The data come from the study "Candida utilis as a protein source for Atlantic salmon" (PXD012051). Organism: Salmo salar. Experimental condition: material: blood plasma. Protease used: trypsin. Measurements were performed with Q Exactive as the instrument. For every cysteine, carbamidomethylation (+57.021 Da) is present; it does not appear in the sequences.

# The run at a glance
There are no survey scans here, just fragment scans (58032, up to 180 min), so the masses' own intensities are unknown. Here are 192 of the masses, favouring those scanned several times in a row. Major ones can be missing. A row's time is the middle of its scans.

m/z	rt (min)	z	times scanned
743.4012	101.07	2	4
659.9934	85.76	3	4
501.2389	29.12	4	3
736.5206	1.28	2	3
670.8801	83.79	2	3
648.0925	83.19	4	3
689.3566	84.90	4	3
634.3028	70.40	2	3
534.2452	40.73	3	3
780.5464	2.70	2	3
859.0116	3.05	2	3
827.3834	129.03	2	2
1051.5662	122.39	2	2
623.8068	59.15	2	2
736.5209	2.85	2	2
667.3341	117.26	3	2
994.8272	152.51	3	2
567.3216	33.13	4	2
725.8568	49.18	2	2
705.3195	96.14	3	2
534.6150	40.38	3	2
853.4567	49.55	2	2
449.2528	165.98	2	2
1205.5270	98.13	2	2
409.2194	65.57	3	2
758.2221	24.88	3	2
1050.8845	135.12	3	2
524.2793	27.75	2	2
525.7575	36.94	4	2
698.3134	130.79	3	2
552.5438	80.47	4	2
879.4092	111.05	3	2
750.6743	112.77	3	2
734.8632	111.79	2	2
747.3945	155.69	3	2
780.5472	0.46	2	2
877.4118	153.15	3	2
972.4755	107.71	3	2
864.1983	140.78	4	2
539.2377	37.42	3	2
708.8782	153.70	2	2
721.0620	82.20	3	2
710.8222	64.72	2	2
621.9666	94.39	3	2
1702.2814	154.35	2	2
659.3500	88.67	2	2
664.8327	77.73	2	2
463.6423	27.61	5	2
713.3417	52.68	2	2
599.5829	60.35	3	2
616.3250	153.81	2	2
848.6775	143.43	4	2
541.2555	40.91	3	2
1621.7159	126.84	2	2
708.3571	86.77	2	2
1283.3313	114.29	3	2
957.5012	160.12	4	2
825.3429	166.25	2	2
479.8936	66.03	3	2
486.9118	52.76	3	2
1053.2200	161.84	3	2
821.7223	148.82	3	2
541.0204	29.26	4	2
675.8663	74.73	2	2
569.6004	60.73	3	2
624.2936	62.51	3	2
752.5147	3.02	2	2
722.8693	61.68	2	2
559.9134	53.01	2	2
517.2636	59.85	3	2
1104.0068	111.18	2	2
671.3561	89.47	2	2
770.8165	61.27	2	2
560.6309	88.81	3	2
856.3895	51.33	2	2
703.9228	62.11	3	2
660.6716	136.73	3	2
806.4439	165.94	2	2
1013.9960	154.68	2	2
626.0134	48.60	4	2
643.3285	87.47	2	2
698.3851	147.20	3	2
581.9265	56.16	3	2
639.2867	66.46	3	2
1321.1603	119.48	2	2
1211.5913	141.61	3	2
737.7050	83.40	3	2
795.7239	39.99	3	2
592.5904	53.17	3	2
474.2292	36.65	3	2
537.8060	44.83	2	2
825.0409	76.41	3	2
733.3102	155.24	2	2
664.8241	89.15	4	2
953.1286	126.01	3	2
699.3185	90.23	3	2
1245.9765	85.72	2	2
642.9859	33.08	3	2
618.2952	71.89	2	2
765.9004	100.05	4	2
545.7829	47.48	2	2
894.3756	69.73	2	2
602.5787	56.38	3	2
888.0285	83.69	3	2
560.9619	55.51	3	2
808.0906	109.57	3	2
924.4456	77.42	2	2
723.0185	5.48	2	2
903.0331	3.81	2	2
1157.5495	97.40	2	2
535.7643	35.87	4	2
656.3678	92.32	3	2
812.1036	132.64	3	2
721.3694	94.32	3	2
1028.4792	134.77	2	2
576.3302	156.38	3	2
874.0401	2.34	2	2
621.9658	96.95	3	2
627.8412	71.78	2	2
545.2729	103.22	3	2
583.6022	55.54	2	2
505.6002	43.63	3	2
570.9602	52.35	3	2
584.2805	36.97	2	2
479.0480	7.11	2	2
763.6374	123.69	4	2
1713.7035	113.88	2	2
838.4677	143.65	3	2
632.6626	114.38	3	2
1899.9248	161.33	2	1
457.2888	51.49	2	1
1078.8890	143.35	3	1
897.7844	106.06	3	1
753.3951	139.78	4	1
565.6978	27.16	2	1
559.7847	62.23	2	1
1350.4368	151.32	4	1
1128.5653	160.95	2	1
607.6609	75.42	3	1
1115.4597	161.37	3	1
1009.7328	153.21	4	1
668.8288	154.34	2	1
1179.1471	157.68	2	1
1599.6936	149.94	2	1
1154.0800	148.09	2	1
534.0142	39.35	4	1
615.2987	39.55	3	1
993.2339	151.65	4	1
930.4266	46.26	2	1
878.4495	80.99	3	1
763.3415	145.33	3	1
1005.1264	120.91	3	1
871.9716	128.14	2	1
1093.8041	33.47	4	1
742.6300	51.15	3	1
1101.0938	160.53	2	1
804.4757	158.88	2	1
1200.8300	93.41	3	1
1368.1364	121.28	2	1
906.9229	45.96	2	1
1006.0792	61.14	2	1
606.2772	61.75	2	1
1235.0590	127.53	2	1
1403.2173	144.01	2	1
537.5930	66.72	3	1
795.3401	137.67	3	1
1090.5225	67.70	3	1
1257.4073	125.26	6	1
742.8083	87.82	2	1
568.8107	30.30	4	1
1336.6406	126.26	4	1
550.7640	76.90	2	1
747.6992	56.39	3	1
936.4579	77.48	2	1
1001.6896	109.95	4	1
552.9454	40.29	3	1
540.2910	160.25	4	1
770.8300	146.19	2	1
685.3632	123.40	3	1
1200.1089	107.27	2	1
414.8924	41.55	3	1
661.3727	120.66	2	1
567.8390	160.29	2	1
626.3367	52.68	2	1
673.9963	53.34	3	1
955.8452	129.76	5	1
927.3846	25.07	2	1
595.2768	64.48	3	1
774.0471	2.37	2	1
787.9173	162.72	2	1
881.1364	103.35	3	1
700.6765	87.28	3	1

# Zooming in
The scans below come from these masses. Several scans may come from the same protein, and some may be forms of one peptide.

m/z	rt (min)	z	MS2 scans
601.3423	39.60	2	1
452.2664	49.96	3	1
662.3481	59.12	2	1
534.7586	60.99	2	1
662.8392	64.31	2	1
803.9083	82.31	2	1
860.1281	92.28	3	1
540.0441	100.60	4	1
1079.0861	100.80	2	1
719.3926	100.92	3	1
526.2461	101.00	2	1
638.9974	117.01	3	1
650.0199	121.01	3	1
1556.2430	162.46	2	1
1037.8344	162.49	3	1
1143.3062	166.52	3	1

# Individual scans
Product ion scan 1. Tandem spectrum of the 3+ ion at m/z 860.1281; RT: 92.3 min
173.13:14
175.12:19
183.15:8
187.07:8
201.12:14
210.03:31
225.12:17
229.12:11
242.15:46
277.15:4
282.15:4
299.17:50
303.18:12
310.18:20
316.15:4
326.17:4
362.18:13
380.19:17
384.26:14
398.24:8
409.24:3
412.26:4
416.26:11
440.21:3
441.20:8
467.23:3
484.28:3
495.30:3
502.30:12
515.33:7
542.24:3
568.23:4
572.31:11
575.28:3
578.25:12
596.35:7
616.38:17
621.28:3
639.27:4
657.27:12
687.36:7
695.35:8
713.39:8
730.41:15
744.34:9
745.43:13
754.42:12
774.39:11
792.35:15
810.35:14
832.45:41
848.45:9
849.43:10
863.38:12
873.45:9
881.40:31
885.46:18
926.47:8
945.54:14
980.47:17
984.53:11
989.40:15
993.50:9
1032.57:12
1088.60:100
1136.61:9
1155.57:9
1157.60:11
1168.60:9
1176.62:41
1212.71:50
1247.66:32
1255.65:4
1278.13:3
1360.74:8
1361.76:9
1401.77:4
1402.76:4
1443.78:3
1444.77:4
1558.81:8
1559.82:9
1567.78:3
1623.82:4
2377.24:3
Candidate: IQGIVDVTKDM(ox)IASGSLSETVIQR selected as M+2, probability 0.99
Peak labels: 299.17 = b3+; 242.15 = b2+; 832.45 = y7+; 1176.62 = y11+; 1247.66 = y12+; 175.12 = y1+; 616.38 = y5+; 225.12 = b2-NH3+; 384.26 = a4+; 945.54 = y8+; 745.43 = y6+; 303.18 = y2+; 1032.57 = y9+; 416.26 = y3+; 1559.82 = y15-CH4SO+ iso1; 926.47 = y17++; 1558.81 = y15-CH4SO+; 398.24 = internal QGIV; 1360.74 = y13+; 515.33 = y4+; 282.15 = b3-NH3+; 1444.77 = y14-CH4SO+ iso1; 316.15 = internal DVT; 412.26 = b4+; 1443.78 = y14-CH4SO+

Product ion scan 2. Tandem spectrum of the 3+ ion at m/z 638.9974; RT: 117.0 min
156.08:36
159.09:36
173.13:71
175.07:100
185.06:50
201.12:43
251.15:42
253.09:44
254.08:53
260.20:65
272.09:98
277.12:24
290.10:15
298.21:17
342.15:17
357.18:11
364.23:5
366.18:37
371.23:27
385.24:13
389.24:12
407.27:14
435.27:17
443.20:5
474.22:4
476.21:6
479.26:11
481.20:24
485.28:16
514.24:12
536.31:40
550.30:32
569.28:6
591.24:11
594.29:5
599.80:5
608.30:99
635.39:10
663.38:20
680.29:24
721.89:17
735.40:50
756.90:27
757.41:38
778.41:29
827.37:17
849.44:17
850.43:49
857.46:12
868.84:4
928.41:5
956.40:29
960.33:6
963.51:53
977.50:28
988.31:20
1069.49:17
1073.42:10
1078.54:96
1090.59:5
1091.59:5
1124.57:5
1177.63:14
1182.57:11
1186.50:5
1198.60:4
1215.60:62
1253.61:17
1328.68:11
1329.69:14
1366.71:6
Candidate: DSSIALLHDIDAQFEIK, probability 0.99
Peak labels: 175.07 = a2+; 608.30 = y10++; 272.09 = b3-H2O+; 1078.54 = y9+; 173.13 = internal SI-CO; 260.20 = y2+; 1215.60 = y10+; 963.51 = y8+; 735.40 = y6+; 185.06 = b2-H2O+; 850.43 = y7+; 253.09 = internal HD; 201.12 = internal SI; 251.15 = internal LH; 536.31 = y4+; 757.41 = y13++ iso1; 366.18 = internal LHD; 756.90 = y13++; 371.23 = y3-H2O+; 481.20 = internal HDID; 277.12 = internal FE; 298.21 = internal IAL; 435.27 = internal ALLH; 290.10 = b3+; 1329.69 = y11+ iso1; 385.24 = internal SIAL; 389.24 = y3+; 479.26 = internal LLHD; 1328.68 = y11+; 476.21 = internal AQFE; 599.80 = y10-NH3++; 364.23 = internal LLH; 474.22 = b5+

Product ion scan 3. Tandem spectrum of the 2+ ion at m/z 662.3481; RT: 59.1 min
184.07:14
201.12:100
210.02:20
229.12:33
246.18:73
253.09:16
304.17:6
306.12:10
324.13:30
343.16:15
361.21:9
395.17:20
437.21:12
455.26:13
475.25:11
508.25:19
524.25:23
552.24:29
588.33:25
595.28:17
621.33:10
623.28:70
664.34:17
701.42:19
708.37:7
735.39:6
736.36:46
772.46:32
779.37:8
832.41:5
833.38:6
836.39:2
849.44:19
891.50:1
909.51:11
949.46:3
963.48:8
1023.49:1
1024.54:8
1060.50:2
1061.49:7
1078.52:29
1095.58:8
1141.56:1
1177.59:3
Candidate: DIADHAILNDVK, probability 0.99
Peak labels: 201.12 = a2+; 246.18 = y2+; 623.28 = b6+; 736.36 = b7+; 229.12 = b2+; 772.46 = y7+; 324.13 = internal ADH; 552.24 = b5+; 1078.52 = b10+; 588.33 = y5+; 524.25 = a5+; 395.17 = internal ADHA; 701.42 = y6+; 849.44 = b8+; 595.28 = a6+; 253.09 = internal DH; 343.16 = internal LND; 455.26 = y8++; 437.21 = internal IADH; 909.51 = y8+; 475.25 = y4+; 361.21 = y3+; 1095.58 = y10+; 1024.54 = y9+; 963.48 = b9+; 1061.49 = b10-NH3+; 708.37 = a7+; 1177.59 = b11+; 1060.50 = b10-H2O+; 891.50 = y8-H2O+

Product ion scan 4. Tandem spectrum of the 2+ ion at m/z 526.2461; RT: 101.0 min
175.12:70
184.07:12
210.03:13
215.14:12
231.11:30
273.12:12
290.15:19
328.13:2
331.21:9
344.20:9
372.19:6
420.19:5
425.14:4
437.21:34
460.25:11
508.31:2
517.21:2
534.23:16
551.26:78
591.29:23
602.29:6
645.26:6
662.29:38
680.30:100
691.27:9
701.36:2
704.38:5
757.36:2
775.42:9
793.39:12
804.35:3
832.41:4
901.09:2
Candidate: (pyro)-QFIENFDR, probability 0.99
Peak labels: 680.30 = y5+; 551.26 = y4+; 175.12 = y1+; 662.29 = y5-H2O+; 437.21 = y3+; 231.11 = a2+; 290.15 = y2+; 534.23 = y4-NH3+; 273.12 = y2-NH3+; 793.39 = y6+; 344.20 = a3+; 372.19 = b3+; 420.19 = y3-NH3+

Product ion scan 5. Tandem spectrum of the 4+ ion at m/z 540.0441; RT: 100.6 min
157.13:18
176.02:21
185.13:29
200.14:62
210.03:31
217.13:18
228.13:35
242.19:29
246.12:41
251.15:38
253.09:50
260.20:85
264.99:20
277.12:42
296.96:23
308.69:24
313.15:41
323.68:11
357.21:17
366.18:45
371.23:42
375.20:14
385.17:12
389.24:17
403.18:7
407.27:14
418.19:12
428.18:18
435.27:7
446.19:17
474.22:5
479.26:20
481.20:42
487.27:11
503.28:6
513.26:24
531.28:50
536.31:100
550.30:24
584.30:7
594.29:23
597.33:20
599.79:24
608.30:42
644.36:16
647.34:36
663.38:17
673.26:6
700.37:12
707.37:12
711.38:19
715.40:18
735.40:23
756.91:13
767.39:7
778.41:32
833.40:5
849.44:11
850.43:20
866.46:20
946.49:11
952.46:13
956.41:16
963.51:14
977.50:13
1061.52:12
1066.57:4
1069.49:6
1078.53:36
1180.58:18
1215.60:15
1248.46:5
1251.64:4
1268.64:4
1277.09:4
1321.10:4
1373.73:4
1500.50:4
Candidate: LKDSSIALLHDIDAQFEIK selected as M+1, probability 0.99
Peak labels: 536.31 = y4+; 260.20 = y2+; 531.28 = b5+; 253.09 = internal HD; 366.18 = internal LHD; 481.20 = internal HDID; 277.12 = internal FE; 608.30 = y10++; 371.23 = y3-H2O+; 251.15 = internal LH; 647.34 = y5-NH3+; 1078.53 = y9+; 242.19 = b2+; 185.13 = internal IA; 599.79 = y10-NH3++; 513.26 = b5-H2O+; 735.40 = y6+; 850.43 = y7+; 597.33 = b11++; 479.26 = internal LLHD; 711.38 = b13++; 715.40 = b7+; 157.13 = internal IA-CO; 357.21 = b3+; 389.24 = y3+; 644.36 = b6+; 1215.60 = y10+; 963.51 = y8+; 756.91 = y13++; 418.19 = internal KDSS; 1061.52 = y9-NH3+; 323.68 = y5-H2O++; 946.49 = y8-NH3+; 435.27 = internal ALLH; 403.18 = internal DSSI; 503.28 = a5+; 833.40 = y7-NH3+

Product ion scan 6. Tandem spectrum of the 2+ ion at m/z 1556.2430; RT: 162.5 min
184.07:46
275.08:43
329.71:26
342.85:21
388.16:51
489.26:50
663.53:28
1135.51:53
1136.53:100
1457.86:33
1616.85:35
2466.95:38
Candidate: NCITSLNLEAYVEQLIDQFQQDWQR, probability 0.60
Peak labels: 1135.51 = y8+; 388.16 = b3+; 489.26 = y3+; 275.08 = b2+

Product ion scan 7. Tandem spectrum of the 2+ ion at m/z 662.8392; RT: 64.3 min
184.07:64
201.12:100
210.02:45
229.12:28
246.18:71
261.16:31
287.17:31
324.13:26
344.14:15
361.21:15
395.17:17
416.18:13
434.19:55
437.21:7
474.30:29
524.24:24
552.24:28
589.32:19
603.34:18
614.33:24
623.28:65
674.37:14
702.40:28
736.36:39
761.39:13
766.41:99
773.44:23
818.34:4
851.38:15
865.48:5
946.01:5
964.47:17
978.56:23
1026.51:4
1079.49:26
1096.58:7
Against scan 3, this peptide measures about 0.98 Da heavier. The peaks in common include that scan's b2+, b5+, b6+, b7+, y2+ and y3+. Moved by the same mass: that scan's b9+ to 964.47, b10+ to 1079.49, y5+ to 589.32, y6+ to 702.40, y7+ to 773.44.
Candidate: DIADHAILN(deam)DVK, probability 0.98
Peak labels: 201.12 = a2+; 246.18 = y2+; 623.28 = b6+; 736.36 = b7+; 552.24 = b5+; 229.12 = b2+; 702.40 = y6+; 1079.49 = b10+; 324.13 = internal ADH; 524.24 = a5+; 773.44 = y7+; 589.32 = y5+; 395.17 = internal ADHA; 964.47 = b9+; 361.21 = y3+; 344.14 = internal LN(deam)D; 437.21 = internal IADH

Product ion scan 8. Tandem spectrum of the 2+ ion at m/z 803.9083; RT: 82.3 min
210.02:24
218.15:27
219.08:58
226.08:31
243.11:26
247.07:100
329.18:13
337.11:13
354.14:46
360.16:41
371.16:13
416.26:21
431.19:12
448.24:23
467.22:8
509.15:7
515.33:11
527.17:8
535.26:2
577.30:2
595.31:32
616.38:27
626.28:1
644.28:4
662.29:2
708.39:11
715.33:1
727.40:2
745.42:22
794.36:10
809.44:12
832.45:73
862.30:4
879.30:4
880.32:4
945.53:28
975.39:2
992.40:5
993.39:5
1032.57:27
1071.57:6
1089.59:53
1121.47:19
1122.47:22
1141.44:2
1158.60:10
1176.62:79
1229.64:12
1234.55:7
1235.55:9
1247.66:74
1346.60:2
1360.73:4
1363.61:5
Candidate: DMIASGSLSETVIQR, probability 0.99
Peak labels: 247.07 = b2+; 1176.62 = y11+; 1247.66 = y12+; 832.45 = y7+; 219.08 = a2+; 1089.59 = y10+; 360.16 = b3+; 945.53 = y8+; 1032.57 = y9+; 616.38 = y5+; 745.42 = y6+; 416.26 = y3+; 329.18 = internal IASG; 1229.64 = y12-H2O+; 431.19 = b4+; 515.33 = y4+; 1071.57 = y10-H2O+; 1360.73 = y13+; 727.40 = y6-H2O+; 662.29 = b7+

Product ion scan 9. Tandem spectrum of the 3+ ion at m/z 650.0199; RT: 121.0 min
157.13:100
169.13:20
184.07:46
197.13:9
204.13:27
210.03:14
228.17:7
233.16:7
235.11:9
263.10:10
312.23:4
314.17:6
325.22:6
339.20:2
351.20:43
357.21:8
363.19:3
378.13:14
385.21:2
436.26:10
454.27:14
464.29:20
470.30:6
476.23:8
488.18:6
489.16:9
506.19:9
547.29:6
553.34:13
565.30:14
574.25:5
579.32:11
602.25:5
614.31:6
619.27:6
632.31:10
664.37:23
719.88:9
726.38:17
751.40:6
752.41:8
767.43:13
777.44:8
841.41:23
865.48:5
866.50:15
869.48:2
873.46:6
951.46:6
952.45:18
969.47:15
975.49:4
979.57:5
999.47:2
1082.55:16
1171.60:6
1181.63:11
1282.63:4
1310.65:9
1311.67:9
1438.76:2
Candidate: AIEPVKEVIQDFDIFGK, probability 0.99
Peak labels: 157.13 = a2+; 351.20 = y3+; 204.13 = y2+; 841.41 = y7+; 169.13 = internal PV-CO; 464.29 = y4+; 952.45 = y8-NH3+; 726.38 = y6+; 1082.55 = y9+; 866.50 = b8+; 969.47 = y8+; 454.27 = internal EPVK; 378.13 = internal DFD; 553.34 = internal PVKEV; 767.43 = b7+; 579.32 = y5+; 1181.63 = y10+; 263.10 = internal DF; 506.19 = internal QDFD; 197.13 = internal PV; 235.11 = internal DF-CO; 1310.65 = y11+; 719.88 = y12++; 476.23 = y8-H2O++; 357.21 = internal VKE; 228.17 = internal VK; 951.46 = y8-H2O+; 873.46 = y15-H2O++; 470.30 = internal KEVI; 314.17 = b3+; 325.22 = internal PVK; 979.57 = b9+; 1438.76 = y12+; 339.20 = internal VKE-H2O
Looks chimeric with: VVLVSFQSGYIFIQTDK [z=3] - 312.23 = b3+; 363.19 = y3+; 751.40 = y6+; 1171.60 = y10+

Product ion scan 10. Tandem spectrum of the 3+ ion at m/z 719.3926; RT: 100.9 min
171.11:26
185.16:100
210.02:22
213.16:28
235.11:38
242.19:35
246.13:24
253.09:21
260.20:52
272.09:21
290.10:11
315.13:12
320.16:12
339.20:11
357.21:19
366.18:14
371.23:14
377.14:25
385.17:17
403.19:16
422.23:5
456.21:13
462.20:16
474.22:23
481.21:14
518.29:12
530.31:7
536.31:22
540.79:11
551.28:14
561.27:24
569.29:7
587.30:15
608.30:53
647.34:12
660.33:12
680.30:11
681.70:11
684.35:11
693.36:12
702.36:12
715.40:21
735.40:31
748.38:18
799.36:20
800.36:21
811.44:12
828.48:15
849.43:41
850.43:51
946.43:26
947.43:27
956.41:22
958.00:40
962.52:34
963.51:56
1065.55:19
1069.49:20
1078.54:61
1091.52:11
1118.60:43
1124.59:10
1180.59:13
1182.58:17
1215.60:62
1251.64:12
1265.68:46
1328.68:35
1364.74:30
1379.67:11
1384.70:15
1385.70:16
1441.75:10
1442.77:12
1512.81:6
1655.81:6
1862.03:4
Relative to scan 2, the neutral mass is about 241.19 Da heavier. Recurring here: that scan's y4+, y6+, y7+, y8+, y9+, y10+, y10++ and y11+. Shifted by that mass: that scan's b5+ to 715.40 (b7+ here).
Candidate: LKDSSIALLHDIDAQFEIK, probability 0.99
Peak labels: 1215.60 = y10+; 1078.54 = y9+; 963.51 = y8+; 608.30 = y10++; 260.20 = y2+; 850.43 = y7+; 958.00 = y17++; 1328.68 = y11+; 242.19 = b2+; 735.40 = y6+; 536.31 = y4+; 272.09 = internal DSS-H2O; 715.40 = b7+; 357.21 = b3+; 748.38 = y13-NH3++; 462.20 = internal DAQF; 828.48 = b8+; 481.21 = internal HDID; 371.23 = y3-H2O+; 366.18 = internal LHD; 518.29 = y4-H2O+; 647.34 = y5-NH3+; 315.13 = internal DAQ; 811.44 = b8-NH3+; 290.10 = internal DSS; 681.70 = y18+++; 339.20 = b3-H2O+; 1441.75 = y12+; 1512.81 = y13+

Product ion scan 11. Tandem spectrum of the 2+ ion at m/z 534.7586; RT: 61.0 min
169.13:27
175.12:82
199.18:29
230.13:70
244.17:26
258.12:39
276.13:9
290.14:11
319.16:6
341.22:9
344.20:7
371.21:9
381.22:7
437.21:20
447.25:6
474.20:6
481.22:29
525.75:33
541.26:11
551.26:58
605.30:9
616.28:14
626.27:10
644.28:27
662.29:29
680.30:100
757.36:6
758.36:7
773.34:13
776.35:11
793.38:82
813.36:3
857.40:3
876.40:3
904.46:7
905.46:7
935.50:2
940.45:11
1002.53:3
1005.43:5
Relative to scan 4, this peptide measures about 17.03 Da heavier. Recurring here: that scan's y1+, y2+, y3+, y4+, y5+ and y6+.
Candidate: QFIENFDR, probability 0.99
Peak labels: 680.30 = y5+; 793.38 = y6+; 175.12 = y1+; 551.26 = y4+; 258.12 = b2-H2O+; 525.75 = precursor-H2O++; 662.29 = y5-H2O+; 437.21 = y3+; 290.14 = y2+; 940.45 = y7+; 371.21 = b3-H2O+; 276.13 = b2+; 876.40 = b7-H2O+

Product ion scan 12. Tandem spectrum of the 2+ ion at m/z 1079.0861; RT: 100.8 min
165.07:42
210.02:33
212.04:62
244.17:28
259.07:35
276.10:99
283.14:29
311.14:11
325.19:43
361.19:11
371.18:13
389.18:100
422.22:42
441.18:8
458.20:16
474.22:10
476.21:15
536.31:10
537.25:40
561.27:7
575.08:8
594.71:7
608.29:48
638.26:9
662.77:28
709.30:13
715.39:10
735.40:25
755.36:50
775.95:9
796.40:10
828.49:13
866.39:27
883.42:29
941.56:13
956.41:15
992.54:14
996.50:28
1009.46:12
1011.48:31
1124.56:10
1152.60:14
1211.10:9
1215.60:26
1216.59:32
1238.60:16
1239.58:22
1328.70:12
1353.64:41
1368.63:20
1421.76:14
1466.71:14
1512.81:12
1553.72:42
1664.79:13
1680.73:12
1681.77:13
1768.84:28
Candidate: LKDSSIALLHDIDAQFEIK selected as M+1, probability 0.65
Peak labels: 608.29 = y10++; 1215.60 = y10+; 735.40 = y6+; 1421.76 = b13+; 941.56 = b9+; 828.49 = b8+; 1328.70 = y11+; 1512.81 = y13+; 536.31 = y4+; 715.39 = b7+

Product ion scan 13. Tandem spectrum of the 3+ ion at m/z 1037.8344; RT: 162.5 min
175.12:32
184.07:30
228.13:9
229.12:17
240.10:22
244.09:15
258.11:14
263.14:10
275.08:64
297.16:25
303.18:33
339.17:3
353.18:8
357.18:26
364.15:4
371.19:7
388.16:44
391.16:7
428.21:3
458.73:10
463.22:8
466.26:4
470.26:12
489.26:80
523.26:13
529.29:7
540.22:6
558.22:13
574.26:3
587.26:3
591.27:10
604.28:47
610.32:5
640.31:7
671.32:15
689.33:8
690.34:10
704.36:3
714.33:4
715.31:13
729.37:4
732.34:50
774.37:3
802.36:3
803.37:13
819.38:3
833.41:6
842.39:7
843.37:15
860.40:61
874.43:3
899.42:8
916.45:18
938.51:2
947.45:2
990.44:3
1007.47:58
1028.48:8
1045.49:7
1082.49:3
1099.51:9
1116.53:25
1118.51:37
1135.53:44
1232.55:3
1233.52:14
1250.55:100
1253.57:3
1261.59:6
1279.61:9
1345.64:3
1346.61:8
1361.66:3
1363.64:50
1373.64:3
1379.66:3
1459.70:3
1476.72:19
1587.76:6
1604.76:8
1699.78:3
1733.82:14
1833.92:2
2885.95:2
Candidate: NCITSLNLEAYVEQLIDQFQQDWQR, probability 0.99
Peak labels: 1250.55 = y9+; 489.26 = y3+; 275.08 = b2+; 860.40 = y6+; 1007.47 = y7+; 1363.64 = y10+; 732.34 = y5+; 604.28 = y4+; 388.16 = b3+; 1135.53 = y8+; 1118.51 = y8-NH3+; 303.18 = y2+; 175.12 = y1+; 357.18 = internal NLE; 1116.53 = b10+; 240.10 = internal EQ-H2O; 1476.72 = y11+; 916.45 = b8+; 229.12 = internal VE; 843.37 = y6-NH3+; 671.32 = b6-H2O+; 244.09 = internal DQ; 1733.82 = y13+; 1233.52 = y9-NH3+; 258.11 = internal EQ; 715.31 = y5-NH3+; 803.37 = b7+; 470.26 = internal LNLE; 263.14 = internal YV; 1279.61 = b11+; 228.13 = internal LN; 1099.51 = b10-NH3+; 1346.61 = y10-NH3+; 353.18 = internal EQL-H2O; 463.22 = internal EAYV; 689.33 = b6+; 899.42 = b8-NH3+; 842.39 = y6-H2O+; 1045.49 = b9+; 371.19 = internal EQL; 391.16 = internal DQF; 1587.76 = y12-NH3+; 1261.59 = b11-H2O+; 364.15 = internal EAY; 714.33 = y5-H2O+; 339.17 = internal NLE-H2O; 990.44 = y7-NH3+; 587.26 = y4-NH3+; 1232.55 = y9-H2O+; 428.21 = internal NLEA; 1459.70 = y11-NH3+

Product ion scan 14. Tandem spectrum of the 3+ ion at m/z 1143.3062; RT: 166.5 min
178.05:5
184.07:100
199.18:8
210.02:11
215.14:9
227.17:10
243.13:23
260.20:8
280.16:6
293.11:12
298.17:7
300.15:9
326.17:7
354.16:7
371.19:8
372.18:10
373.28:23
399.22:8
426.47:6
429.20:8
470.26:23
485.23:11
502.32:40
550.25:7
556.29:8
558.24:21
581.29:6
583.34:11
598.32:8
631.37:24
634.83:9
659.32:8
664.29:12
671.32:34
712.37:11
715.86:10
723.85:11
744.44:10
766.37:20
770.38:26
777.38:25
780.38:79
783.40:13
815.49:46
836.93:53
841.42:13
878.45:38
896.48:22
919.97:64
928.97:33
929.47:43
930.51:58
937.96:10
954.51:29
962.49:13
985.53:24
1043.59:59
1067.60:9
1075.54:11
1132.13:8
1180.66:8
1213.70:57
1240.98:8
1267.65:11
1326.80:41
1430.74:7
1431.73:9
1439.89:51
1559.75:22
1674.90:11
Candidate: LNQELNAINKEYELTTIIIAVIDAIEELIK selected as M+1, probability 0.99
Peak labels: 780.38 = b13++; 1043.59 = y9+; 930.51 = y8+; 1213.70 = y11+; 836.93 = b14++; 1439.89 = y13+; 815.49 = y7+; 929.47 = b16-NH3++; 1326.80 = y12+; 502.32 = y4+; 878.45 = b15-H2O++; 928.97 = b16-H2O++; 631.37 = y5+; 985.53 = b17-H2O++; 373.28 = y3+; 243.13 = internal EL; 1559.75 = b13+; 896.48 = b8+; 766.37 = b7-NH3+; 783.40 = b7+; 293.11 = internal EY; 1267.65 = b11+; 485.23 = b4+; 712.37 = b6+; 227.17 = internal II; 744.44 = y6+; 937.96 = b16++; 715.86 = b12++; 300.15 = internal IDA; 215.14 = internal LT; 429.20 = internal DAIE; 260.20 = y2+; 399.22 = internal AVID; 371.19 = internal QEL; 199.18 = internal II-CO; 598.32 = b5+; 1430.74 = b12+; 581.29 = b5-NH3+

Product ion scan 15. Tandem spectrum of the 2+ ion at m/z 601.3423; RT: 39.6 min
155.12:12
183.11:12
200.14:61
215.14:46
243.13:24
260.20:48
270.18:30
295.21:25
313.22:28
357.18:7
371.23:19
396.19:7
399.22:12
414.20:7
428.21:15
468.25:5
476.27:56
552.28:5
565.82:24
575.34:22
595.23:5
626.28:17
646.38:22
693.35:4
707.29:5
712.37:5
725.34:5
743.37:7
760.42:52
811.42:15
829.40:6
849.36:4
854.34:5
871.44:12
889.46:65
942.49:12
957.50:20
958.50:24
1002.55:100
Candidate: AKIENAVSELK, probability 0.50; alternatively AKLENAVSELK, probability 0.50
Mass alone cannot separate the I and L versions.
Peak labels (top candidate): 1002.55 = y9+; 889.46 = y8+; 200.14 = b2+; 476.27 = y4+; 760.42 = y7+; 260.20 = y2+; 215.14 = internal IE-CO; 313.22 = b3+; 295.21 = b3-H2O+; 243.13 = internal IE; 565.82 = y10++; 646.38 = y6+; 575.34 = y5+; 371.23 = y3-H2O+; 428.21 = internal IENA; 942.49 = b9+; 183.11 = b2-NH3+; 357.18 = internal IEN; 414.20 = internal ENAV

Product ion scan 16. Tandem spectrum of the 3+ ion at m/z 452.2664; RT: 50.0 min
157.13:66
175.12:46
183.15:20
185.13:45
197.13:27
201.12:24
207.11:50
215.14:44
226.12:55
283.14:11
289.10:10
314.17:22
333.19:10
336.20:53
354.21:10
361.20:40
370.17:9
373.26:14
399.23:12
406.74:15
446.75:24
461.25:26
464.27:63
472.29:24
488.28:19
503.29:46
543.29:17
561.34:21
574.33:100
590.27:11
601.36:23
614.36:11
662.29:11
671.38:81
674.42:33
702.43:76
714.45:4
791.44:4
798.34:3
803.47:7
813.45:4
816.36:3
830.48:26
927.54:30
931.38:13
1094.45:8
Candidate: ALEIPQKLQASR selected as M+1, probability 0.99
Peak labels: 574.33 = y5+; 702.43 = y6+; 157.13 = a2+; 464.27 = y8++; 226.12 = internal PQ; 175.12 = y1+; 185.13 = b2+; 927.54 = y8+; 461.25 = y4+; 830.48 = y7+; 314.17 = b3+; 406.74 = y7-H2O++; 354.21 = internal PQK; 333.19 = y3+; 813.45 = y7-NH3+

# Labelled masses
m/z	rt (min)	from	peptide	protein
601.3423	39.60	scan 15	AKIENAVSELK (I or L uncertain)	apobb.1
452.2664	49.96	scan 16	ALEIPQKLQASR selected as M+1	apobb.1
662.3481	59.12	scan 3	DIADHAILNDVK	apobb.1
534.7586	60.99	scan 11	QFIENFDR	apobb.1
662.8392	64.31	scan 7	DIADHAILN(deam)DVK	apobb.1
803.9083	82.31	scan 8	DMIASGSLSETVIQR	apobb.1
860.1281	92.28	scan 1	IQGIVDVTKDM(ox)IASGSLSETVIQR selected as M+2	apobb.1
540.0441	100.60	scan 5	LKDSSIALLHDIDAQFEIK selected as M+1	apobb.1
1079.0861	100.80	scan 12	LKDSSIALLHDIDAQFEIK selected as M+1 (uncertain)	apobb.1, if the peptide is right
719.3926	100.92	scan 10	LKDSSIALLHDIDAQFEIK	apobb.1
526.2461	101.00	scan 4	(pyro)-QFIENFDR	apobb.1
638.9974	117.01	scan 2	DSSIALLHDIDAQFEIK	apobb.1
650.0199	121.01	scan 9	AIEPVKEVIQDFDIFGK	apobb.1
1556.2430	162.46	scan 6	NCITSLNLEAYVEQLIDQFQQDWQR (uncertain)	apobb.1, if the peptide is right
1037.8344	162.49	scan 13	NCITSLNLEAYVEQLIDQFQQDWQR	apobb.1
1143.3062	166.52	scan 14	LNQELNAINKEYELTTIIIAVIDAIEELIK selected as M+1	apobb.1

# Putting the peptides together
- Scans 1, 2, 3, 4, 5, 7, 8, 9, 10, 11, 13, 14, 15 and 16: 11 peptides of Apolipoprotein B-100 isoform X1 (apobb.1, A0A1S3M8X5). These scans cover residues 2053-2106, 2113-2150, 2159-2183, 2187-2203, 2323-2334 and 2365-2376 of its 3630 residues. Scans 6 and 12 may belong here too.